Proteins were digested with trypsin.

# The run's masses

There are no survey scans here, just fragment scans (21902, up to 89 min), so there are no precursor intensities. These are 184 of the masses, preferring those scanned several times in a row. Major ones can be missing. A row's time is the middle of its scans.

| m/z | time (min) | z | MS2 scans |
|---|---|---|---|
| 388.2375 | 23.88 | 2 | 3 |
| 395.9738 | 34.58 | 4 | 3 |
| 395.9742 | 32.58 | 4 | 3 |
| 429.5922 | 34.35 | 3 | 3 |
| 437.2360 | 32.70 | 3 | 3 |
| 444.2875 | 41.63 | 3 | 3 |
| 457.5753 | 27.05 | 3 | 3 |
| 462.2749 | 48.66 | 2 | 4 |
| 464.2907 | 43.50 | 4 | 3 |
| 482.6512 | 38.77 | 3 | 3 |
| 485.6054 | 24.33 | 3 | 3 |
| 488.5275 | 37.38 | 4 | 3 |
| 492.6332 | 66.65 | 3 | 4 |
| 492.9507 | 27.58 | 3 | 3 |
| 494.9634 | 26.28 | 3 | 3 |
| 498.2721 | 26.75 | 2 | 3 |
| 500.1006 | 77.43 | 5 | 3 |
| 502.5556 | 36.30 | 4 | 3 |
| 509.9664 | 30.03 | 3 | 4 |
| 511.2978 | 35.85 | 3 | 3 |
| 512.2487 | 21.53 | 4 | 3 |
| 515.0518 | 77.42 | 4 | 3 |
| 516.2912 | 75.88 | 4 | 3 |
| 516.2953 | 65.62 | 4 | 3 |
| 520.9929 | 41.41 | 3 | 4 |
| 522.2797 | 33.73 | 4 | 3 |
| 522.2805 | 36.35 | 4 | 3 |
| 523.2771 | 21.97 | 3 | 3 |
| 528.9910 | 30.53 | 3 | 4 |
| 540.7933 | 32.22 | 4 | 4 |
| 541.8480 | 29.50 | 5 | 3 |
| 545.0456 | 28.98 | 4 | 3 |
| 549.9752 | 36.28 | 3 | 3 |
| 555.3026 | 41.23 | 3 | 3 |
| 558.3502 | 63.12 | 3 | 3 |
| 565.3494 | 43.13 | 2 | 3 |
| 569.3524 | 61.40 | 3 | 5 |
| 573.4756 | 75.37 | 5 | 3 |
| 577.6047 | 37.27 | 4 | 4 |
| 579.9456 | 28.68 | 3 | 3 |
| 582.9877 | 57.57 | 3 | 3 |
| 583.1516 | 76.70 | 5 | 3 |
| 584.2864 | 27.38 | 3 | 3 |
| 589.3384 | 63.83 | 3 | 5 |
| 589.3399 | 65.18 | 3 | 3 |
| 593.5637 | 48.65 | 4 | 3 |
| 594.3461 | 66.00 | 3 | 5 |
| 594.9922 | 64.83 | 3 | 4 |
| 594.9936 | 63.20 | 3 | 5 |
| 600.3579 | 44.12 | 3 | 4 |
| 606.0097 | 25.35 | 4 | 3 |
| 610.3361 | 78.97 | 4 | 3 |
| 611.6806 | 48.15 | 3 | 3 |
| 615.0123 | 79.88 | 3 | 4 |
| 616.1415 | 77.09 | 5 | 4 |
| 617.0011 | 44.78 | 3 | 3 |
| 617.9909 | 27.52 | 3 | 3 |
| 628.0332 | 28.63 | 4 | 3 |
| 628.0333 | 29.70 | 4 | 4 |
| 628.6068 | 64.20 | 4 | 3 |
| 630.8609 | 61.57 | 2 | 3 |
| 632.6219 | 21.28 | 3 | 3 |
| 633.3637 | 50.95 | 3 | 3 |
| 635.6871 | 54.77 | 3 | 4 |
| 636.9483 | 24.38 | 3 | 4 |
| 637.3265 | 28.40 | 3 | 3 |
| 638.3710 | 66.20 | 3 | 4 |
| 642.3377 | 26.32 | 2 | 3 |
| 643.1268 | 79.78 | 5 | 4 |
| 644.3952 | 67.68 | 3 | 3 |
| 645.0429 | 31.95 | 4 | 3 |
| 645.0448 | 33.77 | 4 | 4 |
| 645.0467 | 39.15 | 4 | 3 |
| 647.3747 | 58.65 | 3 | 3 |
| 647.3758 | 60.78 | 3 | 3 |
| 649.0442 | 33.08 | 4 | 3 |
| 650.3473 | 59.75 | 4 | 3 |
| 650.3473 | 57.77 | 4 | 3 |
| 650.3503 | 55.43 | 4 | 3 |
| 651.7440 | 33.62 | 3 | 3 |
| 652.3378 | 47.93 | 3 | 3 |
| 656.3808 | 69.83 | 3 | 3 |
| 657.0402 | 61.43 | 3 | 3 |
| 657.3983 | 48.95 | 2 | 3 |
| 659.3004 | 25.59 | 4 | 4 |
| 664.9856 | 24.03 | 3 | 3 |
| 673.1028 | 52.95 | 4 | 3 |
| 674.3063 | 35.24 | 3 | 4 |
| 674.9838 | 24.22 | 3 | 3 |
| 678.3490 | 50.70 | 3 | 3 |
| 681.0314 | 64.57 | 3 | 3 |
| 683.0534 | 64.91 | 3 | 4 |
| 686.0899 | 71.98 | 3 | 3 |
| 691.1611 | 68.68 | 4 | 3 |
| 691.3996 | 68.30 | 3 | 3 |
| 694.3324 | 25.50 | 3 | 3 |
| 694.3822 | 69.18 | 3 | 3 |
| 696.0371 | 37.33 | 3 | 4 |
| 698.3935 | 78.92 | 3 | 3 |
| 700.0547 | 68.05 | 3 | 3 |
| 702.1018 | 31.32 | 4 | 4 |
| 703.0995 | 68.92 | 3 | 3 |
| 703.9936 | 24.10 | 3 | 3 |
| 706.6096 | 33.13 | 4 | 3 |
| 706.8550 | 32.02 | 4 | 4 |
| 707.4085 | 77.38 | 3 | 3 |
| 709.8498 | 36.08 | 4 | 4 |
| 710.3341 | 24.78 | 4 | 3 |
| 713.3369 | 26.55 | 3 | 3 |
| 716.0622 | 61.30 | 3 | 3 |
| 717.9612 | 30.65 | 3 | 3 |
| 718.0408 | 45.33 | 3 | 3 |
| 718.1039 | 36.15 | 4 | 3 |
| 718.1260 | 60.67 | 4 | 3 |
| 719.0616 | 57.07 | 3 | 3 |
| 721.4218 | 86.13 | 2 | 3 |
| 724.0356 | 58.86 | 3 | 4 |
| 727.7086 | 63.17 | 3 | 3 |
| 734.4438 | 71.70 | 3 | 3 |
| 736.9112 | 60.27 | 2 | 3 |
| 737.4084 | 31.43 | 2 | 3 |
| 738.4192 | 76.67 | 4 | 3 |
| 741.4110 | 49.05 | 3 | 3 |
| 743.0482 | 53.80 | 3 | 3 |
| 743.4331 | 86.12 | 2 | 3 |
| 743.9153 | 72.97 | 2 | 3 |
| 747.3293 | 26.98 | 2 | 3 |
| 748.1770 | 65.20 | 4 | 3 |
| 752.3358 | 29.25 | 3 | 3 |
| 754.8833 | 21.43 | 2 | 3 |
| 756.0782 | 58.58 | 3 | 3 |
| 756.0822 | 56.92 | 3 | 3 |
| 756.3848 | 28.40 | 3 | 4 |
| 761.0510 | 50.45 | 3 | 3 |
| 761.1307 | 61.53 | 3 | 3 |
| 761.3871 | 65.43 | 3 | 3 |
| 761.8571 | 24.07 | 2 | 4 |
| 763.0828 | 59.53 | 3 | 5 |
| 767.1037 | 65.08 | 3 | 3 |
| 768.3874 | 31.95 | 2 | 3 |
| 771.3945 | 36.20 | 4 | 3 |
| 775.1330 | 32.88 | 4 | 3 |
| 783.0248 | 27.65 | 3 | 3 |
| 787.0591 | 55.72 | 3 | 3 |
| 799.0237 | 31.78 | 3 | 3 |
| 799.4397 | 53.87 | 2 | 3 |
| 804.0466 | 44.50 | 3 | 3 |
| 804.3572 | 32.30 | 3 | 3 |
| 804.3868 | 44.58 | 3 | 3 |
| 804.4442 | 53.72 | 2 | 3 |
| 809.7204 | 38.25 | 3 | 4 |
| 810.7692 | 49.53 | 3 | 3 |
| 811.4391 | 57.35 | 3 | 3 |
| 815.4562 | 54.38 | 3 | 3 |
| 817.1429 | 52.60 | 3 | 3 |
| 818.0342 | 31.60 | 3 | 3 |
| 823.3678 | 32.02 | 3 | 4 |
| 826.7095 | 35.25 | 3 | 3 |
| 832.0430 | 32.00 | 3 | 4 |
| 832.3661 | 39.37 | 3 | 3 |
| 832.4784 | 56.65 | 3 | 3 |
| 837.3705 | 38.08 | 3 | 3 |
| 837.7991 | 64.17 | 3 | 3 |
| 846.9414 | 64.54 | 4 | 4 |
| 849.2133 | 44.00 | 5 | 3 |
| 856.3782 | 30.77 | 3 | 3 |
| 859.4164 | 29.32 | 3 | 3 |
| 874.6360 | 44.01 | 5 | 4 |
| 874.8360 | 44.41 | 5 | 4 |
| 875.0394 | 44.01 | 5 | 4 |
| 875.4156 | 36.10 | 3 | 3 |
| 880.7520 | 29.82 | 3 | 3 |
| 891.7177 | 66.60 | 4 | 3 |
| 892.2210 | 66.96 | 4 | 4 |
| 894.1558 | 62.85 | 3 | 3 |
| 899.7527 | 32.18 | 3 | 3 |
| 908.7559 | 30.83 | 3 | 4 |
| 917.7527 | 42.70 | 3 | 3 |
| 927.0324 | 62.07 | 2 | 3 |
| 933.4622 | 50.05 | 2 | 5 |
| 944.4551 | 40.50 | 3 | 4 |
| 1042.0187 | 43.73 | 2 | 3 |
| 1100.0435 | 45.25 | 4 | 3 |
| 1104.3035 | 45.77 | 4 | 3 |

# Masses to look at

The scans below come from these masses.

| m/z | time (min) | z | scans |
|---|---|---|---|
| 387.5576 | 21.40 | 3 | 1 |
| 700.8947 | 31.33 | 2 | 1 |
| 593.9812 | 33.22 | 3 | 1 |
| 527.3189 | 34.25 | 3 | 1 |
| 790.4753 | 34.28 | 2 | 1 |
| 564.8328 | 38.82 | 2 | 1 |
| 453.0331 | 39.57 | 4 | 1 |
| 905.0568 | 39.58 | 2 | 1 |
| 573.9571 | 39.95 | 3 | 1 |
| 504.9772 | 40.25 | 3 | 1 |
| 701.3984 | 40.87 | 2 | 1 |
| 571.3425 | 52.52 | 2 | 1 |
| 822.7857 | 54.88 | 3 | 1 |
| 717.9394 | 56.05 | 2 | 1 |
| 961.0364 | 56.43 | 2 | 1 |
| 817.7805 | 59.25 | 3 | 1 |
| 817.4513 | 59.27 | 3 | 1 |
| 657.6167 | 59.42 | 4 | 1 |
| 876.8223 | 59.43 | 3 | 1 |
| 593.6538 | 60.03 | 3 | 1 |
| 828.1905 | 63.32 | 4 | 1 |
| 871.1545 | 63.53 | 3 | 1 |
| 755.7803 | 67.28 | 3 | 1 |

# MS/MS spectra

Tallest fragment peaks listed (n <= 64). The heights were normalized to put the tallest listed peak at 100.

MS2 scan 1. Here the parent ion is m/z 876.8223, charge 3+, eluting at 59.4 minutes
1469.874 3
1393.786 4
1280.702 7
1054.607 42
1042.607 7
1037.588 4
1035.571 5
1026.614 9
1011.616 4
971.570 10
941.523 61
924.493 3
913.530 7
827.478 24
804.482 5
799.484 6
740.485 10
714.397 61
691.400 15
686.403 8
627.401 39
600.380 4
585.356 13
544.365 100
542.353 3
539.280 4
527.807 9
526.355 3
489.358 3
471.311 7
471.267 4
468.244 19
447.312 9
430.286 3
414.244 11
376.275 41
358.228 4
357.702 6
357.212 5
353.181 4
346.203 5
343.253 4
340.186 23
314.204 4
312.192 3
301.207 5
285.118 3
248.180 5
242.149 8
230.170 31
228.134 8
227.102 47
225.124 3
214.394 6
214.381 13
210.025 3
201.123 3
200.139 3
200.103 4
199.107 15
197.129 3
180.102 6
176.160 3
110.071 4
Interpreted peaks: y1+ +K[TMT6plex] (376.28), y2+ +A (447.31), y3+ +P (544.37), y4+ +M[Oxidation] (691.40), y4++ (346.20), y5+ +I (804.48), y8+ +GSS (1035.57), b1+ +[TMT6plex]-A (301.21), b2+ +G (358.23), b3+ +L (471.31), b4+ +N (585.36), b5+ +E (714.40), b6+ +I (827.48), b7+ +N (941.52), b8+ +L (1054.61), b10+ +PE (1280.70), b11+ +L (1393.79), y2-NH3+ (430.29), y3-H2O+ (526.36), y4-CH4SO+ (627.40), y4-CH4SO++ (314.20), y5-CH4SO+ (740.49), y8-CH4SO+ (971.57), y9-CH4SO+ (1042.61), b7-NH3+ (924.49), b8-NH3+ (1037.59), a5+ (686.40), a6+ (799.48), a7+ (913.53), a8+ (1026.61), internal-PE-CO (199.11), internal-QA (200.10), internal-LN-CO (200.14), internal-SI (201.12), internal-PE (227.10), internal-LN (228.13), internal-LQ (242.15), internal-LPE (340.19), internal-PELQ (468.24), internal-PELQA (539.28), intact tag (230.17)
Shortlist:
1. [TMT6plex]-AGLNEINLPELQAGSSIM[Oxidation]PAK[TMT6plex] at M+1 - 99%

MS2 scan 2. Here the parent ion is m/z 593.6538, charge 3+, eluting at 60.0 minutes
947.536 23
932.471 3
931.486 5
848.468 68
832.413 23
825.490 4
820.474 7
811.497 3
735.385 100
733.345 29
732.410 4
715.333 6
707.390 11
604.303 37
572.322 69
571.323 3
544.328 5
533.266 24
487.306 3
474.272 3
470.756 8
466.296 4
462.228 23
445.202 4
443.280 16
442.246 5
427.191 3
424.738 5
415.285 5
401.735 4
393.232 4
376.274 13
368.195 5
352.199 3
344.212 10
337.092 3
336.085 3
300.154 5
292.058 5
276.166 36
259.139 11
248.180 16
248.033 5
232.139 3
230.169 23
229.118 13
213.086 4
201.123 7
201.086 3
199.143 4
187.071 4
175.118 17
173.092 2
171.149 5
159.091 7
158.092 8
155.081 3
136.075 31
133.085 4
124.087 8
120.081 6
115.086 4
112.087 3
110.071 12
Interpreted peaks: y1+ +R (175.12), y2+ +T (276.17), y4+ +GE (462.23), y5+ +A (533.27), y6+ +A (604.30), y7+ +E (733.35), y8+ +V (832.41), y9+ +V (931.49), b1+ +[TMT6plex]-N (344.21), b2+ +V (443.28), b3+ +E (572.32), b4+ +Y (735.39), b5+ +L (848.47), b6+ +V (947.54), y1-NH3+ (158.09), y2-NH3+ (259.14), y4-NH3+ (445.20), y7-H2O+ (715.33), a2+ (415.29), a3+ (544.33), a4+ (707.39), a5+ (820.47), internal-VV-CO (171.15), internal-EA-CO (173.09), internal-GE (187.07), internal-VV (199.14), internal-EA (201.09), internal-VE-CO (201.12), internal-VE (229.12), internal-VEA (300.15), immonium R-NH3 (112.09), immonium Y (136.08), intact tag (230.17)
Shortlist:
1. [TMT6plex]-NVEYLVVEAAGETR - 99%

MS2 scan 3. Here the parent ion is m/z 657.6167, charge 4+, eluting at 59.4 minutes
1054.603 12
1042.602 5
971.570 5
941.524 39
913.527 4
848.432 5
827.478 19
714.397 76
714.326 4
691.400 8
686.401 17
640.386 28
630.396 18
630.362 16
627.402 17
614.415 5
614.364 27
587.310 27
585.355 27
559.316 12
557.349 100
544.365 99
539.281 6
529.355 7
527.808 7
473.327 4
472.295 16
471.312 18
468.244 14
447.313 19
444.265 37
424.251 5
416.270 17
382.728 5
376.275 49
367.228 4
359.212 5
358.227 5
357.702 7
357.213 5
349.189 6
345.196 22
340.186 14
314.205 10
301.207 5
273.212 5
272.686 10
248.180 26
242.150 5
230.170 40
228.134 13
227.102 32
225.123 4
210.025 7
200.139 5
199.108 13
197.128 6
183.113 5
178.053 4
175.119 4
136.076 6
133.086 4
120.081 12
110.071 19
Interpreted peaks: y1+ +K[TMT6plex] (376.28), y2+ +A (447.31), y3+ +P (544.37), y3++ (272.69), y4+ +M[Oxidation] (691.40), b1+ +[TMT6plex]-A (301.21), b2+ +G (358.23), b3+ +L (471.31), b4+ +N (585.36), b5+ +E (714.40), b6+ +I (827.48), b7+ +N (941.52), b8+ +L (1054.60), y4-CH4SO+ (627.40), y8-CH4SO+ (971.57), y9-CH4SO+ (1042.60), a1+ (273.21), a5+ (686.40), a7+ (913.53), internal-LPE (340.19), internal-PELQ (468.24), internal-PELQA (539.28), intact tag (230.17)
Shortlist:
1. [TMT6plex]-AGLNEINLPELQAGSSIM[Oxidation]PAK[TMT6plex] - 99%

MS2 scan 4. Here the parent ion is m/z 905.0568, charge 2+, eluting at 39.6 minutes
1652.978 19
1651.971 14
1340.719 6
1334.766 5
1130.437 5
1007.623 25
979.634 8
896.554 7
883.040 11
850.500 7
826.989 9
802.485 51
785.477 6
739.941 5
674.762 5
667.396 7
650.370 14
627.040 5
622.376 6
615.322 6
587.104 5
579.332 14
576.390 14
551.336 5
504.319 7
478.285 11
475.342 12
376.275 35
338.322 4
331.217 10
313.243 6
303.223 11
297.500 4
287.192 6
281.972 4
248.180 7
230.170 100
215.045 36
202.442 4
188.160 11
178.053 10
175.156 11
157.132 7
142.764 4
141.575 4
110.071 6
Interpreted peaks: y1+ +K[TMT6plex] (376.28), y2+ +V (475.34), y3+ +T (576.39), y5+ +PE (802.49), b1+ +[TMT6plex]-T (331.22), b2+ +F (478.29), b3+ +T (579.33), b4+ +A (650.37), b5+ +K[TMT6plex] (1007.62), b5++ (504.32), b8+ +PET (1334.77), a1+ (303.22), a3+ (551.34), a4+ (622.38), a5+ (979.63), intact tag (230.17)
Shortlist:
1. [TMT6plex]-TFTAK[TMT6plex]PETVK[TMT6plex] - 99%

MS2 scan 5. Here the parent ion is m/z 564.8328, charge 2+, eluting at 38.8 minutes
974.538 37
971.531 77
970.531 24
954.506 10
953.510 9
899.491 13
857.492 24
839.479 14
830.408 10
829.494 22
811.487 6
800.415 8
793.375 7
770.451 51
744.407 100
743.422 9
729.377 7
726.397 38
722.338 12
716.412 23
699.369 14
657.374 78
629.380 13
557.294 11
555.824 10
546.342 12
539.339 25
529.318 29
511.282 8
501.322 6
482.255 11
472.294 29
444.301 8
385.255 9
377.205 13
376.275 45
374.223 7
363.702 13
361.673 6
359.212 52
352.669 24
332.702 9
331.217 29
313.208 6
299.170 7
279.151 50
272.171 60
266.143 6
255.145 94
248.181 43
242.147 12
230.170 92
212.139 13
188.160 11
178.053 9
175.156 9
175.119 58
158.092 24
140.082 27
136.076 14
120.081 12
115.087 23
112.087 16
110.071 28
Interpreted peaks: y1+ +R (175.12), y2+ +P (272.17), y3+ +L (385.26), y7+ (770.45), b1+ +[TMT6plex]-E (359.21), b2+ +L (472.29), b3+ +G (529.32), b4+ +Q (657.37), b5+ +S (744.41), b6+ +L (857.49), y1-NH3+ (158.09), y2-NH3+ (255.15), b5-H2O+ (726.40), b6-H2O+ (839.48), a1+ (331.22), a2+ (444.30), a3+ (501.32), a4+ (629.38), a5+ (716.41), a6+ (829.49), prec-H2O++ (555.82), internal-LGQ (299.17), immonium R-NH3 (112.09), intact tag (230.17)
Shortlist:
1. [TMT6plex]-ELGQSLPR - 99%

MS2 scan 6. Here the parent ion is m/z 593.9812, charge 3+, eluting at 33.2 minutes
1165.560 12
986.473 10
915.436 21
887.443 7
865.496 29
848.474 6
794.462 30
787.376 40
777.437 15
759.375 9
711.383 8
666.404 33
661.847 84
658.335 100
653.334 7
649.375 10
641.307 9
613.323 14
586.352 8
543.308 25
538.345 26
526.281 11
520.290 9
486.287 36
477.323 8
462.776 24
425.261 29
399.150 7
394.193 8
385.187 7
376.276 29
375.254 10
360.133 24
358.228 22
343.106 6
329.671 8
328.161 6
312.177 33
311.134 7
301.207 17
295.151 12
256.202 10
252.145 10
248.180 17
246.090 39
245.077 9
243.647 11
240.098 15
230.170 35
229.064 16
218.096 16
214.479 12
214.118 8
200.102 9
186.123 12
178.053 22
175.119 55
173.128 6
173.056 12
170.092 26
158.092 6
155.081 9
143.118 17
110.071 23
Interpreted peaks: y1+ +R (175.12), y2+ +H (312.18), y3+ +I (425.26), y4+ +L (538.35), y5+ +Q (666.40), y6+ +Q (794.46), y7+ +A (865.50), b1+ +[TMT6plex]-A (301.21), b2+ +G (358.23), b3+ +Q (486.29), b4+ +G (543.31), b5+ +D (658.34), b6+ +E (787.38), b7+ +Q (915.44), b8+ +A (986.47), y1-NH3+ (158.09), y2-NH3+ (295.15), y5-NH3+ (649.38), y6-NH3+ (777.44), y7-NH3+ (848.47), b4-NH3+ (526.28), b5-NH3+ (641.31), a7+ (887.44), internal-GD (173.06), internal-QA (200.10), internal-DE (245.08), internal-QAQ (328.16), immonium H (110.07), intact tag (230.17)
Shortlist:
1. [TMT6plex]-AGQGDEQAQQLIHR - 99%

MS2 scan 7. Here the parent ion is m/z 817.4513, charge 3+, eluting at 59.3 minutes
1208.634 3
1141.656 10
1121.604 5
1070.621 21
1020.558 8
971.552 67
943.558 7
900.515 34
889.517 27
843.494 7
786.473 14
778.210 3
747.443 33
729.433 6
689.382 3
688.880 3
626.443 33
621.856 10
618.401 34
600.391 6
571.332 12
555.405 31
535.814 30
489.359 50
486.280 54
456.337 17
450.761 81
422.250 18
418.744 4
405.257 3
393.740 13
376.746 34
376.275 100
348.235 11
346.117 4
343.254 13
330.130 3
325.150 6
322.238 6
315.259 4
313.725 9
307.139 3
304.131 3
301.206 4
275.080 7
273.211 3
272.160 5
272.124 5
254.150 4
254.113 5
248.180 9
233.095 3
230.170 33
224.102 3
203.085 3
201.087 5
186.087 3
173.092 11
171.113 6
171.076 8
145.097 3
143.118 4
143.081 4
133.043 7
Interpreted peaks: y1+ +K[TMT6plex] (376.28), y2+ +I (489.36), y3+ +E (618.40), y4+ +E (747.44), y6+ +AA (889.52), y7+ +M (1020.56), y8+ +T (1121.60), y9+ +S (1208.63), b1+ +[TMT6plex]-I (343.25), b2+ +I (456.34), b3+ +V (555.41), b4+ +A (626.44), b5+ +C[Carbamidomethyl] (786.47), b6+ +G (843.49), b7+ +G (900.52), b8+ +A (971.55), b9+ +V (1070.62), b10+ +A (1141.66), y3-H2O+ (600.39), y4-H2O+ (729.43), a1+ (315.26), a8+ (943.56), internal-AA (143.08), internal-VA-CO (143.12), internal-AT-CO (145.10), internal-VA (171.11), internal-AT (173.09), internal-GGA (186.09), internal-AE (201.09), internal-MA (203.09), internal-TM (233.10), internal-AAE-H2O (254.11), internal-VAT-H2O (254.15), internal-AAE (272.12), internal-VAT (272.16), internal-C[Carbamidomethyl]GG (275.08), internal-TMA (304.13), internal-AEE (330.13), internal-AC[Carbamidomethyl]GG (346.12), immonium C(cam) (133.04), intact tag (230.17)
Shortlist:
1. [TMT6plex]-IIVAC[Carbamidomethyl]GGAVATSTMAAEEIK[TMT6plex] - 99%

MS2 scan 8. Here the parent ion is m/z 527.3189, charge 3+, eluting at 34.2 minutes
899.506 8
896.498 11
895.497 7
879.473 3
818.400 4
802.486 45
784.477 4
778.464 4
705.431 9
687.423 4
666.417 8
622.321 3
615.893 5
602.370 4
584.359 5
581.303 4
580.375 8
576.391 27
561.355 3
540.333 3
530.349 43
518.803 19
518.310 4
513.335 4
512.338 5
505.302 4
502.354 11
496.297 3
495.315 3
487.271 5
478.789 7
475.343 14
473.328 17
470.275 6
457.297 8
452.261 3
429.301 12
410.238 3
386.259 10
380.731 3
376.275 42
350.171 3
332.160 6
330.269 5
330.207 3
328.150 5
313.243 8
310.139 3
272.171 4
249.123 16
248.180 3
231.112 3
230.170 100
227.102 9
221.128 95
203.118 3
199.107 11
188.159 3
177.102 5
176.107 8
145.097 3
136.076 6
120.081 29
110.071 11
Against scan 4, this peptide measures about 229.16 Da lighter. The peaks in common include scan 4's y1+, y2+, y3+ and y5+. Shifted by that mass: scan 4's b2+ to 249.12, b3+ to 350.17, b5+ to 778.46.
Interpreted peaks: y1+ +K[TMT6plex] (376.28), y2+ +V (475.34), y3+ +T (576.39), y4+ +E (705.43), y5+ +P (802.49), y6++ +K[TMT6plex] (580.38), y7++ +A (615.89), y8++ +T (666.42), b2+ +TF (249.12), b3+ +T (350.17), b5+ +AK[TMT6plex] (778.46), y4-H2O+ (687.42), y5-H2O+ (784.48), b2-H2O+ (231.11), b3-H2O+ (332.16), b5-H2O++ (380.73), a2+ (221.13), internal-PE-CO (199.11), internal-PE (227.10), internal-PET-H2O (310.14), internal-PET (328.15), internal-AK[TMT6plex] (429.30), internal-TAK[TMT6plex]-H2O (512.34), internal-TAK[TMT6plex] (530.35), internal-K[TMT6plex]PE (584.36), immonium F (120.08), intact tag (230.17)
Shortlist:
1. TFTAK[TMT6plex]PETVK[TMT6plex] - 99%

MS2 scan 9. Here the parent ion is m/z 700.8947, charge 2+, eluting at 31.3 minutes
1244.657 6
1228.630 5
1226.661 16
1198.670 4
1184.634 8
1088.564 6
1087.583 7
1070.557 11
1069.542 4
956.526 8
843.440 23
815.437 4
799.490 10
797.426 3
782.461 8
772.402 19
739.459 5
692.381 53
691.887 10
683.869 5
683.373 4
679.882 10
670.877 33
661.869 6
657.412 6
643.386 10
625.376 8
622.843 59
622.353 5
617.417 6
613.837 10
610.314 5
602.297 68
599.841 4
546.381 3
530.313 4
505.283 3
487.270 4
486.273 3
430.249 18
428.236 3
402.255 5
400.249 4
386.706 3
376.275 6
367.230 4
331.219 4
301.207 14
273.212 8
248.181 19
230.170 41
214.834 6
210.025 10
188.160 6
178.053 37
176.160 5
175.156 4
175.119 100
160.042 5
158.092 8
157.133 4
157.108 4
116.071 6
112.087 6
Interpreted peaks: y1+ +R (175.12), y2+ +R (331.22), y7+ (799.49), y7++ (400.25), y9++ +GD (486.27), b1+ +[TMT6plex]-A (301.21), b2+ +E (430.25), b3+ +G (487.27), b4+ +D (602.30), b6+ +VA (772.40), b7+ +A (843.44), b8+ +L (956.53), b9+ +N (1070.56), b10+ +R (1226.66), b10++ (613.84), y1-H2O+ (157.11), y1-NH3+ (158.09), y3-NH3+ (428.24), y7-NH3+ (782.46), a1+ (273.21), a2+ (402.26), a10+ (1198.67), prec-H2O++ (691.89), prec-NH3++ (692.38), immonium R-NH3 (112.09), intact tag (230.17)
Shortlist:
1. [TMT6plex]-AEGDVAALNRR - 99%

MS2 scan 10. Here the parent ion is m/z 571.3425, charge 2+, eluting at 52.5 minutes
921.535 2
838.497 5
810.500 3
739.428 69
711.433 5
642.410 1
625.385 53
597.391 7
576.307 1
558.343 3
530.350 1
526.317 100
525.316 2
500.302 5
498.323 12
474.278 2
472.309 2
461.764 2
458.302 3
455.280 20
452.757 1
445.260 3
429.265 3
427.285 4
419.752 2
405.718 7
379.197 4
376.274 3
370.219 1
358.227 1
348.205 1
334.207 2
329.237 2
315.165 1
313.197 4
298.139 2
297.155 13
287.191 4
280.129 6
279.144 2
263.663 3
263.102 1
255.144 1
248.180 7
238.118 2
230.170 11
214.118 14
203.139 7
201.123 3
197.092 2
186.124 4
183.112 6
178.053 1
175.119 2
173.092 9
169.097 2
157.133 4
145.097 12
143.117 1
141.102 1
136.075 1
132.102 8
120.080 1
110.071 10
Interpreted peaks: y1+ +I (132.10), y2+ +A (203.14), b1+ +[TMT6plex]-G (287.19), b3+ +PA (455.28), b4+ +A (526.32), b5+ +V (625.39), b6+ +N (739.43), b7+ +V (838.50), b8-H2O+ (921.54), a3+ (427.29), a4+ (498.32), a5+ (597.39), a6+ (711.43), a7+ (810.50), internal-PA-CO (141.10), internal-TA-CO (145.10), internal-PA (169.10), internal-TA (173.09), internal-VT-H2O (183.11), internal-VN-CO (186.12), internal-VT (201.12), internal-VN (214.12), internal-NVT-H2O (297.16), internal-NVT (315.17), intact tag (230.17)
Shortlist:
1. [TMT6plex]-GPAAVNVTAI - 99%

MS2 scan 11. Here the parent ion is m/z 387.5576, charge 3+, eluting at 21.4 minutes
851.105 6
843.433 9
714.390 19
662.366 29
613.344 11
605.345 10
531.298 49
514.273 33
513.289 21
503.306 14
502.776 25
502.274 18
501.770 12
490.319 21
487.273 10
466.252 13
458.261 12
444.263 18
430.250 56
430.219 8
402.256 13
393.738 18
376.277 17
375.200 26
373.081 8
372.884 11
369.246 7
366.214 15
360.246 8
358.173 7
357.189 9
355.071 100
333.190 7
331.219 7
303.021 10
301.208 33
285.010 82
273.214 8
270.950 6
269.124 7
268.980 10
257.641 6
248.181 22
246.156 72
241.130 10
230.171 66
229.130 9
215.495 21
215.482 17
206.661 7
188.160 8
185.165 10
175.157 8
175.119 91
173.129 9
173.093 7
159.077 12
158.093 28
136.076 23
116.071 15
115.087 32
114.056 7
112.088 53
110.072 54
Interpreted peaks: y1+ +R (175.12), y2+ +A (246.16), y3+ +E (375.20), y6++ +TVR (366.21), b1+ +[TMT6plex]-A (301.21), b2+ +E (430.25), b3+ +T (531.30), b5++ +VR (393.74), b6++ +E (458.26), y1-NH3+ (158.09), y2-NH3+ (229.13), y3-H2O+ (357.19), y3-NH3+ (358.17), y4-NH3+ (514.27), y4-NH3++ (257.64), y5-NH3+ (613.34), y6-NH3+ (714.39), y7-NH3+ (843.43), b3-H2O+ (513.29), a1+ (273.21), a2+ (402.26), a3+ (503.31), immonium R-NH3 (112.09), intact tag (230.17)
Shortlist:
1. [TMT6plex]-AETVREAR - 99%

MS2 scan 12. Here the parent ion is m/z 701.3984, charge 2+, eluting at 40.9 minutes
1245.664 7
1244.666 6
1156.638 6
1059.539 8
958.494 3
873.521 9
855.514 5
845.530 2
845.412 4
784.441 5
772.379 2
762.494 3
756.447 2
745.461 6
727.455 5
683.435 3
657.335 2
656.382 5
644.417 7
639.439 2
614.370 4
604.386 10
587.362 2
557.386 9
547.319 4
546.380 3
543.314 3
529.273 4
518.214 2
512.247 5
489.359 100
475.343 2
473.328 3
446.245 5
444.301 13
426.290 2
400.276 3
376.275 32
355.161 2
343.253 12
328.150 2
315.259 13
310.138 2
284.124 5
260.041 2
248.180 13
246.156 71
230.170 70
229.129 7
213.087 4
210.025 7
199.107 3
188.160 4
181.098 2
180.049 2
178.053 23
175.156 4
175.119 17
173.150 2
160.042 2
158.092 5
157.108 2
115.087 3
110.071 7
Interpreted peaks: y1+ +R (175.12), y2+ +A (246.16), y5+ +PAD (529.27), y6+ +Q (657.34), y8+ +ST (845.41), y9+ +L (958.49), y10+ +T (1059.54), b1+ +[TMT6plex]-I (343.25), b2+ +T (444.30), b3+ +L (557.39), b4+ +S (644.42), b5+ +T (745.46), b6+ +Q (873.52), b9+ +PAD (1156.64), y1-H2O+ (157.11), y1-NH3+ (158.09), y2-NH3+ (229.13), y5-NH3+ (512.25), b2-H2O+ (426.29), b5-H2O+ (727.46), b6-H2O+ (855.51), a1+ (315.26), a6+ (845.53), internal-PAD (284.12), internal-PADA (355.16), intact tag (230.17)
Shortlist:
1. [TMT6plex]-ITLSTQPADAR - 99%

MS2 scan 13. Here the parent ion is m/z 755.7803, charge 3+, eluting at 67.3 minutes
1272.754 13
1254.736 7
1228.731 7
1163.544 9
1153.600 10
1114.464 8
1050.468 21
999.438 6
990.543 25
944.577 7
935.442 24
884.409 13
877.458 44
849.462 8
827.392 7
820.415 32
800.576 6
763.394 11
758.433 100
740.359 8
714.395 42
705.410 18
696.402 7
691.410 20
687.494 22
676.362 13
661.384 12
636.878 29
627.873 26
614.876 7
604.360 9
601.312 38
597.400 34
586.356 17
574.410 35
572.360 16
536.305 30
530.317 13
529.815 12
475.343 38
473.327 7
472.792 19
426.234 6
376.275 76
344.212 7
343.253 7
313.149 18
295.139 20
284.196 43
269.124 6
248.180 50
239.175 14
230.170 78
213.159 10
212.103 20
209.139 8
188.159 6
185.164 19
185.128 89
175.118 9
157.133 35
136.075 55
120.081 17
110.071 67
Interpreted peaks: y1+ +K[TMT6plex] (376.28), y2+ +V (475.34), y3+ +V (574.41), y4+ +I (687.49), y5+ +L (800.58), b1+ +[TMT6plex]-N (344.21), b4+ +AAD (601.31), b5+ +L (714.40), b6+ +Y (877.46), b7+ +L (990.54), b8+ +Y (1153.60), a6+ (849.46), internal-PNT-H2O (295.14), internal-PNT (313.15), internal-PNTL (426.23), immonium Y (136.08), intact tag (230.17)
Shortlist:
1. [TMT6plex]-NAADLYLYPNTLIVVK[TMT6plex] - 99%

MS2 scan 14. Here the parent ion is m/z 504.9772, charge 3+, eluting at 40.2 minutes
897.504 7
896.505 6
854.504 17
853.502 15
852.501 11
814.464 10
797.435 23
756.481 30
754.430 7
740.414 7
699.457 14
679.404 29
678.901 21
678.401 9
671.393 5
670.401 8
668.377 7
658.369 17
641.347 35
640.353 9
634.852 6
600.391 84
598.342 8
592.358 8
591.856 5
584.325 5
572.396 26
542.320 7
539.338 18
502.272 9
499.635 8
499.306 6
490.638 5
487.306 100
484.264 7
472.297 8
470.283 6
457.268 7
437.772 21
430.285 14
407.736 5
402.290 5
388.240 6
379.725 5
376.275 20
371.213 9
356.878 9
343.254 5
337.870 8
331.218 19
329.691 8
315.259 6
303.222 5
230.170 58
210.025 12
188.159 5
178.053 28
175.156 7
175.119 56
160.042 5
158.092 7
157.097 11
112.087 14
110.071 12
Interpreted peaks: y1+ +R (175.12), y3+ +GR (388.24), y6+ +GNV (658.37), y6++ (329.69), y8+ +GV (814.46), y8++ (407.74), y9++ +V (457.27), y11++ +GI (542.32), y12++ +V (591.86), b1+ +[TMT6plex]-T (331.22), b2+ +V (430.29), b3+ +G (487.31), b4+ +I (600.39), b5+ +V (699.46), b6+ +G (756.48), y1-NH3+ (158.09), y3-NH3+ (371.21), y4-NH3+ (470.28), y5-NH3+ (584.33), y6-NH3+ (641.35), y7-NH3+ (740.41), y8-NH3+ (797.44), y9-NH3+ (896.51), a1+ (303.22), a2+ (402.29), a4+ (572.40), prec-NH3+++ (499.31), internal-VG (157.10), immonium R-NH3 (112.09), intact tag (230.17)
Shortlist:
1. [TMT6plex]-TVGIVGVGNVGRR - 99%

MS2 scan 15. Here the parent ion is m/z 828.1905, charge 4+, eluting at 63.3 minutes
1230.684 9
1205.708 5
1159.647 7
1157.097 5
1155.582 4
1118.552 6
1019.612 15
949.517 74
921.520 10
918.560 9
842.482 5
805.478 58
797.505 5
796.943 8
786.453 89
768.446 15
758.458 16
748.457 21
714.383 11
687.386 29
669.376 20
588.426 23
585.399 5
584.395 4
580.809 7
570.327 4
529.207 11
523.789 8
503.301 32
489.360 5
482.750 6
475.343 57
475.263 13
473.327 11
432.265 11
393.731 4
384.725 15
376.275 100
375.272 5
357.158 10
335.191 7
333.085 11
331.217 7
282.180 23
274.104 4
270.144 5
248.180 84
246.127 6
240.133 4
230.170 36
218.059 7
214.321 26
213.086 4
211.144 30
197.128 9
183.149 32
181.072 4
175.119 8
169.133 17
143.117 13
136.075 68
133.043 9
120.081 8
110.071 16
Interpreted peaks: y1+ +K[TMT6plex] (376.28), y2+ +V (475.34), y3+ +L (588.43), y4+ +C[Carbamidomethyl] (748.46), y5+ +G (805.48), y6+ +L (918.56), y7+ +T (1019.61), y9+ +SV (1205.71), b1+ +[TMT6plex]-T (331.22), b2+ +T (432.27), b3+ +A (503.30), b5+ +PS (687.39), b6+ +V (786.45), b7+ +Y (949.52), b9+ +PL (1159.65), b10+ +A (1230.68), b5-H2O+ (669.38), b6-H2O+ (768.45), a6+ (758.46), a7+ (921.52), internal-PV-CO (169.13), internal-PL-CO (183.15), internal-PV (197.13), internal-PL (211.14), internal-C[Carbamidomethyl]G (218.06), internal-TAP (270.14), internal-GDT (274.10), internal-PLA (282.18), internal-C[Carbamidomethyl]GD (333.09), internal-PVC[Carbamidomethyl] (357.16), internal-PVC[Carbamidomethyl]GD (529.21), immonium C(cam) (133.04), immonium Y (136.08), intact tag (230.17)
Shortlist:
1. [TMT6plex]-TTAPSVYPLAPVC[Carbamidomethyl]GDTTGSSVTLGC[Carbamidomethyl]LVK[TMT6plex] - 99%

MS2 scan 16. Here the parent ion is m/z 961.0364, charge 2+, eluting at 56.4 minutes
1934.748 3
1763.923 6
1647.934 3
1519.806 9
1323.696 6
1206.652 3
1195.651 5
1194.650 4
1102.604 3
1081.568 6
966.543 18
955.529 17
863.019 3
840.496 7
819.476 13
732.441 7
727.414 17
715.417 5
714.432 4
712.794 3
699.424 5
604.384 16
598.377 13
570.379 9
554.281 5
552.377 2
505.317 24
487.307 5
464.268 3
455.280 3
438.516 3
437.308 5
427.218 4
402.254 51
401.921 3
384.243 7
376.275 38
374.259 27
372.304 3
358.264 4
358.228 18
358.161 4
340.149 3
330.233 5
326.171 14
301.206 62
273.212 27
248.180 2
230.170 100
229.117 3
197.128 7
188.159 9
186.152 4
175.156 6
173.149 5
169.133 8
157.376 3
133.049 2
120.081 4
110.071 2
Interpreted peaks: y1+ +K[TMT6plex] (376.28), y2+ +E (505.32), y3+ +V (604.38), y4+ +Q (732.44), y5+ +S (819.48), y6+ +F (966.54), y7+ +D (1081.57), y8+ +L (1194.65), y9+ +E (1323.70), y11+ +PV (1519.81), b1+ +[TMT6plex]-A (301.21), b2+ +T (402.25), b4+ +PV (598.38), b5+ +E (727.41), b6+ +L (840.50), b7+ +D (955.53), b8+ +F (1102.60), y1-H2O+ (358.26), y2-H2O+ (487.31), y4-H2O+ (714.43), y4-NH3+ (715.42), b2-H2O+ (384.24), a1+ (273.21), a2+ (374.26), a4+ (570.38), a5+ (699.42), internal-PV-CO (169.13), internal-PV (197.13), internal-VE (229.12), internal-PVE (326.17), internal-ELD-H2O (340.15), internal-ELD (358.16), internal-TPVE (427.22), internal-PVELD (554.28), immonium F (120.08), intact tag (230.17), y8+ 13C (1195.65)
Shortlist:
1. [TMT6plex]-ATPVELDFSQVEK[TMT6plex] - 99%

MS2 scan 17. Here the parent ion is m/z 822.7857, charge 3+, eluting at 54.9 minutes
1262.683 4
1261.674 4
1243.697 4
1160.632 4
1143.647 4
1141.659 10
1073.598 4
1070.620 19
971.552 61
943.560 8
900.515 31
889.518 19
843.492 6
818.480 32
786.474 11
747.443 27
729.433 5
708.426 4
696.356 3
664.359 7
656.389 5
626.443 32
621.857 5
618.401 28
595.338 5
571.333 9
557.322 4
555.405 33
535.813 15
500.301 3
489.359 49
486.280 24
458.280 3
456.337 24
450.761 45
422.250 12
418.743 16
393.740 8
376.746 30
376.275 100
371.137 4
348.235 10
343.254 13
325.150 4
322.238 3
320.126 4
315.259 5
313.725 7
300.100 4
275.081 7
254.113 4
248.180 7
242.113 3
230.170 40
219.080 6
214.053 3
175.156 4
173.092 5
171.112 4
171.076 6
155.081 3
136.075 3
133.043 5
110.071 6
Relative to scan 7, the neutral mass is about 16.00 Da heavier. Shared peaks include that scan's b8+, b9+, b10+, y1+, y2+, y3+, y4+ and y6+.
Interpreted peaks: y1+ +K[TMT6plex] (376.28), y2+ +I (489.36), y3+ +E (618.40), y4+ +E (747.44), y5+ +A (818.48), y6+ +A (889.52), b1+ +[TMT6plex]-I (343.25), b2+ +I (456.34), b3+ +V (555.41), b4+ +A (626.44), b5+ +C[Carbamidomethyl] (786.47), b6+ +G (843.49), b7+ +G (900.52), b8+ +A (971.55), b9+ +V (1070.62), b10+ +A (1141.66), y4-H2O+ (729.43), y8-CH4SO+ (1073.60), y9-CH4SO+ (1160.63), y10-CH4SO+ (1261.67), a1+ (315.26), a8+ (943.56), internal-AT-H2O (155.08), internal-VA (171.11), internal-AT (173.09), internal-M[Oxidation]A (219.08), internal-C[Carbamidomethyl]GG (275.08), internal-TM[Oxidation]A (320.13), immonium C(cam) (133.04), intact tag (230.17), y10-CH4SO+ 13C (1262.68)
Shortlist:
1. [TMT6plex]-IIVAC[Carbamidomethyl]GGAVATSTM[Oxidation]AAEEIK[TMT6plex] - 99%

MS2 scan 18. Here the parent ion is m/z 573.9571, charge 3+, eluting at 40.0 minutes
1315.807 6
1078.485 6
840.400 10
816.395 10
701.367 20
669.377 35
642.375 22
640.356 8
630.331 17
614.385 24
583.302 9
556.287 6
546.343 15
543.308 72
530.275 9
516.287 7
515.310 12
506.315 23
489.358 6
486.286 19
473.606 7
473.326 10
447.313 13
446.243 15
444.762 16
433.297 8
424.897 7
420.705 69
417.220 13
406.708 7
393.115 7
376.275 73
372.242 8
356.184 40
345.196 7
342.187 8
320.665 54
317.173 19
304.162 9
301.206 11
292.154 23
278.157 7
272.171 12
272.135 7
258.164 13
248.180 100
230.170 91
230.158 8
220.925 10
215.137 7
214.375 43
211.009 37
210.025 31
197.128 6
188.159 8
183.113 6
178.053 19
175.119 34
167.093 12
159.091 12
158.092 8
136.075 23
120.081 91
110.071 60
Interpreted peaks: y1+ +R (175.12), y3+ +QN (417.22), y4+ +V (516.29), y5+ +N (630.33), y6+ +A (701.37), y7+ +D (816.40), y9+ +FD (1078.49), b1+ +[TMT6plex]-A (301.21), b2+ +A (372.24), b3+ +N (486.29), b4+ +G (543.31), b5+ +V (642.38), y1-NH3+ (158.09), y2-NH3+ (272.14), a4+ (515.31), a5+ (614.39), immonium F (120.08), intact tag (230.17)
Shortlist:
1. [TMT6plex]-AANGVFDDANVQNR - 99%

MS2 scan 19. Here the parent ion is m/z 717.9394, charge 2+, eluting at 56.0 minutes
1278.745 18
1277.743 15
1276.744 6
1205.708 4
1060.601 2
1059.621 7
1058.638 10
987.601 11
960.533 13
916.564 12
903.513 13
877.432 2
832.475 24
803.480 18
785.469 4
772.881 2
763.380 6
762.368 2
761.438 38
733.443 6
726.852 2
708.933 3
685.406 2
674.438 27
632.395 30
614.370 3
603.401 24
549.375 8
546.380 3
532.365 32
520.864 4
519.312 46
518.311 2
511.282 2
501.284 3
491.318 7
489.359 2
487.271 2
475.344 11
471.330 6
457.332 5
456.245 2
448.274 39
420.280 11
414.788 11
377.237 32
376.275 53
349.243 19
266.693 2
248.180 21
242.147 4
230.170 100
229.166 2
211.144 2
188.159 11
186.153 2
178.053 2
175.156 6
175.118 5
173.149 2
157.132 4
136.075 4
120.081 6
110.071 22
Interpreted peaks: y1+ +K[TMT6plex] (376.28), y2+ +V (475.34), y3+ +G (532.37), y4+ +A (603.40), y5+ +A (674.44), y6+ +E (803.48), y7+ +L (916.56), y8+ +A (987.60), y9+ +A (1058.64), b1+ +[TMT6plex]-F (377.24), b2+ +A (448.27), b3+ +A (519.31), b4+ +L (632.40), b5+ +E (761.44), b6+ +A (832.48), b7+ +A (903.51), b8+ +G (960.53), y2-H2O+ (457.33), y6-H2O+ (785.47), a1+ (349.24), a2+ (420.28), a3+ (491.32), a5+ (733.44), prec-H2O++ (708.93), immonium F (120.08), intact tag (230.17)
Shortlist:
1. [TMT6plex]-FAALEAAGVK[TMT6plex] - 99%

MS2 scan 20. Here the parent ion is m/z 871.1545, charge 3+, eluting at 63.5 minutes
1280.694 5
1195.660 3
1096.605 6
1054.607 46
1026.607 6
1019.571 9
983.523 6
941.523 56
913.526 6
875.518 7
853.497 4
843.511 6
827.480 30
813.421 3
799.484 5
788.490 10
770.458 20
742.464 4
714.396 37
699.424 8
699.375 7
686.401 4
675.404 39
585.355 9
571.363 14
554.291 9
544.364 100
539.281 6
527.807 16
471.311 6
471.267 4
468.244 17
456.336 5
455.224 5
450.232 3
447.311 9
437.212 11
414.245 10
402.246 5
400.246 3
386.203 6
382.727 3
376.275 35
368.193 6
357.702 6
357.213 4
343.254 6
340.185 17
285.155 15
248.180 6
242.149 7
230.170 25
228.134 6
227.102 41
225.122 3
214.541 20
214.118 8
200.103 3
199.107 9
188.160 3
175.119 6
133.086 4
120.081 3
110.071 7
Relative to scan 3, the neutral mass is about 16.00 Da lighter. Recurring here: scan 3's b4+, b5+, b6+, b7+, b8+, y1+, y2+ and y3+. Moved by the same mass: scan 3's y4+ to 675.40.
Interpreted peaks: y1+ +K[TMT6plex] (376.28), y2+ +A (447.31), y3+ +P (544.36), y4+ +M (675.40), y5+ +I (788.49), y6+ +S (875.52), y8+ +GS (1019.57), b3+ +[TMT6plex]-AGL (471.31), b4+ +N (585.36), b5+ +E (714.40), b6+ +I (827.48), b7+ +N (941.52), b8+ +L (1054.61), b10+ +PE (1280.69), a5+ (686.40), a6+ (799.48), a7+ (913.53), a8+ (1026.61), internal-PE-CO (199.11), internal-QA (200.10), internal-PE (227.10), internal-LN (228.13), internal-LQ (242.15), internal-GLN (285.16), internal-LPE (340.19), internal-PELQ (468.24), internal-PELQA (539.28), intact tag (230.17)
Shortlist:
1. [TMT6plex]-AGLNEINLPELQAGSSIMPAK[TMT6plex] - 99%

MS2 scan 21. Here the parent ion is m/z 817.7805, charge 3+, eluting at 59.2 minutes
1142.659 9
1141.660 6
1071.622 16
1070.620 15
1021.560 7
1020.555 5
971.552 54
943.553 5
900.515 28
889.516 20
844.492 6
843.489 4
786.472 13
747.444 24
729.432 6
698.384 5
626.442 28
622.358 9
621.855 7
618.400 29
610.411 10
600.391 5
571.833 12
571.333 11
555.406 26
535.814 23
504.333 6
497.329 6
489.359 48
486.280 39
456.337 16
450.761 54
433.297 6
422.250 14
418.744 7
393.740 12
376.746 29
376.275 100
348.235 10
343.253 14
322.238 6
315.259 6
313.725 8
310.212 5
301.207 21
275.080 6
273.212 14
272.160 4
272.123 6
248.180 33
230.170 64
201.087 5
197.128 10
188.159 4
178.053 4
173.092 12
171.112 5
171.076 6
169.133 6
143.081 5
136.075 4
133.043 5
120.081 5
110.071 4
Interpreted peaks: y1+ +K[TMT6plex] (376.28), y2+ +I (489.36), y3+ +E (618.40), y4+ +E (747.44), y6+ +AA (889.52), y7+ +M (1020.56), b1+ +[TMT6plex]-I (343.25), b2+ +I (456.34), b3+ +V (555.41), b4+ +A (626.44), b5+ +C[Carbamidomethyl] (786.47), b6+ +G (843.49), b7+ +G (900.52), b8+ +A (971.55), b9+ +V (1070.62), b10+ +A (1141.66), y3-H2O+ (600.39), y4-H2O+ (729.43), a1+ (315.26), a8+ (943.55), internal-AA (143.08), internal-VA (171.11), internal-AT (173.09), internal-AE (201.09), internal-AAE (272.12), internal-VAT (272.16), internal-C[Carbamidomethyl]GG (275.08), immonium C(cam) (133.04), intact tag (230.17), b6+ 13C (844.49), y7+ 13C (1021.56), b9+ 13C (1071.62), b10+ 13C (1142.66)
Shortlist:
1. [TMT6plex]-IIVAC[Carbamidomethyl]GGAVATSTMAAEEIK[TMT6plex] at M+1 - 90%

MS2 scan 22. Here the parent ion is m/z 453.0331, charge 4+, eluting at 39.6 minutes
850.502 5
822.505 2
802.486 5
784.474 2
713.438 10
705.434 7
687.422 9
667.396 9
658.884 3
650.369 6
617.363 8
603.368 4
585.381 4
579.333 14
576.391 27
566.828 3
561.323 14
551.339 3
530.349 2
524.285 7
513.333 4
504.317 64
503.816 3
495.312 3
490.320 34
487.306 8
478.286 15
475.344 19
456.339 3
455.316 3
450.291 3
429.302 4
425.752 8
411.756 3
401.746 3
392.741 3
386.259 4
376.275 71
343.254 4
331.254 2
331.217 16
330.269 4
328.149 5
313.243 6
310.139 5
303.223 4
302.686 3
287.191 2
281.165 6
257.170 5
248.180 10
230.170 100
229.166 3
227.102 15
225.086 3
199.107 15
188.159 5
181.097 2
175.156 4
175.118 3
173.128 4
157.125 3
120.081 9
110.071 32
Same neutral mass as scan 4, at another charge and at about the same time. The peaks in common include that scan's b2+, b3+, b4+, b5++, y1+, y2+, y3+ and y5+.
Interpreted peaks: y1+ +K[TMT6plex] (376.28), y2+ +V (475.34), y3+ +T (576.39), y4+ +E (705.43), y5+ +P (802.49), y5++ (401.75), b1+ +[TMT6plex]-T (331.22), b2+ +F (478.29), b3+ +T (579.33), b4+ +A (650.37), b5++ +K[TMT6plex] (504.32), b7++ +PE (617.36), y4-H2O+ (687.42), y5-H2O+ (784.47), y5-H2O++ (392.74), b3-H2O+ (561.32), b5-H2O++ (495.31), b8-H2O++ (658.88), a1+ (303.22), a2+ (450.29), a3+ (551.34), internal-PE-CO (199.11), internal-PE (227.10), internal-PET-H2O (310.14), internal-PET (328.15), internal-AK[TMT6plex] (429.30), internal-K[TMT6plex]P (455.32), internal-TAK[TMT6plex] (530.35), immonium F (120.08), intact tag (230.17)
Shortlist:
1. [TMT6plex]-TFTAK[TMT6plex]PETVK[TMT6plex] - 99%

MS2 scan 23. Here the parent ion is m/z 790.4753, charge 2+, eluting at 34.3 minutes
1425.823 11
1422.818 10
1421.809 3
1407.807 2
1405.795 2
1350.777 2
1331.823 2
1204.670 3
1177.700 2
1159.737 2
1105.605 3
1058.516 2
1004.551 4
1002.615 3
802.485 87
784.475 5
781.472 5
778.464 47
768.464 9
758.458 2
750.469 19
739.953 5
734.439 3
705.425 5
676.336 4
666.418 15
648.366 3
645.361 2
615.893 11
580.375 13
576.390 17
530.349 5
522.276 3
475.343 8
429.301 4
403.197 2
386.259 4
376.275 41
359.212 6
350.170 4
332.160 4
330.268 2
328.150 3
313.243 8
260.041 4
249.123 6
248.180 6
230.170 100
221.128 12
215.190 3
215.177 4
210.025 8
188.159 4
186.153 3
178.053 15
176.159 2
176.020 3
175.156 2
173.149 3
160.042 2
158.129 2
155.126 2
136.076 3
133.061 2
Same neutral mass as scan 8, at another charge and at about the same time. Recurring here: that scan's b5+, y1+, y2+, y3+, y5+, y6++, y7++ and y8++.
Interpreted peaks: y1+ +K[TMT6plex] (376.28), y2+ +V (475.34), y3+ +T (576.39), y5+ +PE (802.49), y6+ +K[TMT6plex] (1159.74), y6++ (580.38), y7++ +A (615.89), y8+ +T (1331.82), y8++ (666.42), y9++ +F (739.95), b2+ +TF (249.12), b3+ +T (350.17), b5+ +AK[TMT6plex] (778.46), b7+ +PE (1004.55), b8+ +T (1105.61), b9+ +V (1204.67), y5-H2O+ (784.48), b3-H2O+ (332.16), b4-H2O+ (403.20), a2+ (221.13), a5+ (750.47), prec-H2O++ (781.47), internal-PET (328.15), internal-AK[TMT6plex] (429.30), internal-TAK[TMT6plex] (530.35), intact tag (230.17)
Shortlist:
1. TFTAK[TMT6plex]PETVK[TMT6plex] - 99%

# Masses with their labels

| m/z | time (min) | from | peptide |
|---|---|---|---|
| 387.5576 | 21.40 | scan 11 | [TMT6plex]-AETVREAR |
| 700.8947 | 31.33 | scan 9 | [TMT6plex]-AEGDVAALNRR |
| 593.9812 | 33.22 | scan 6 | [TMT6plex]-AGQGDEQAQQLIHR |
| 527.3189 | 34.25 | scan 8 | TFTAK[TMT6plex]PETVK[TMT6plex] |
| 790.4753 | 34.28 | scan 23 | TFTAK[TMT6plex]PETVK[TMT6plex] |
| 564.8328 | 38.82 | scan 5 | [TMT6plex]-ELGQSLPR |
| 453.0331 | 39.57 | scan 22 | [TMT6plex]-TFTAK[TMT6plex]PETVK[TMT6plex] |
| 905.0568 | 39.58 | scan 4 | [TMT6plex]-TFTAK[TMT6plex]PETVK[TMT6plex] |
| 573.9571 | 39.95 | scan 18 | [TMT6plex]-AANGVFDDANVQNR |
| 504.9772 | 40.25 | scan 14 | [TMT6plex]-TVGIVGVGNVGRR |
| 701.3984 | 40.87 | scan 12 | [TMT6plex]-ITLSTQPADAR |
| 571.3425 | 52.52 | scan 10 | [TMT6plex]-GPAAVNVTAI |
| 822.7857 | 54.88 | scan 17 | [TMT6plex]-IIVAC[Carbamidomethyl]GGAVATSTM[Oxidation]AAEEIK[TMT6plex] |
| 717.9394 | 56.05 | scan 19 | [TMT6plex]-FAALEAAGVK[TMT6plex] |
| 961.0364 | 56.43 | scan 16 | [TMT6plex]-ATPVELDFSQVEK[TMT6plex] |
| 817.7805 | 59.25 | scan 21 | [TMT6plex]-IIVAC[Carbamidomethyl]GGAVATSTMAAEEIK[TMT6plex] at M+1 |
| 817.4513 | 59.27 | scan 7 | [TMT6plex]-IIVAC[Carbamidomethyl]GGAVATSTMAAEEIK[TMT6plex] |
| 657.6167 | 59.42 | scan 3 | [TMT6plex]-AGLNEINLPELQAGSSIM[Oxidation]PAK[TMT6plex] |
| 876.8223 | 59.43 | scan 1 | [TMT6plex]-AGLNEINLPELQAGSSIM[Oxidation]PAK[TMT6plex] at M+1 |
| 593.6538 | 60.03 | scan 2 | [TMT6plex]-NVEYLVVEAAGETR |
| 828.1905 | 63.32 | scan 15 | [TMT6plex]-TTAPSVYPLAPVC[Carbamidomethyl]GDTTGSSVTLGC[Carbamidomethyl]LVK[TMT6plex] |
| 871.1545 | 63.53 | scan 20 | [TMT6plex]-AGLNEINLPELQAGSSIMPAK[TMT6plex] |
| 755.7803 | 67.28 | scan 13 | [TMT6plex]-NAADLYLYPNTLIVVK[TMT6plex] |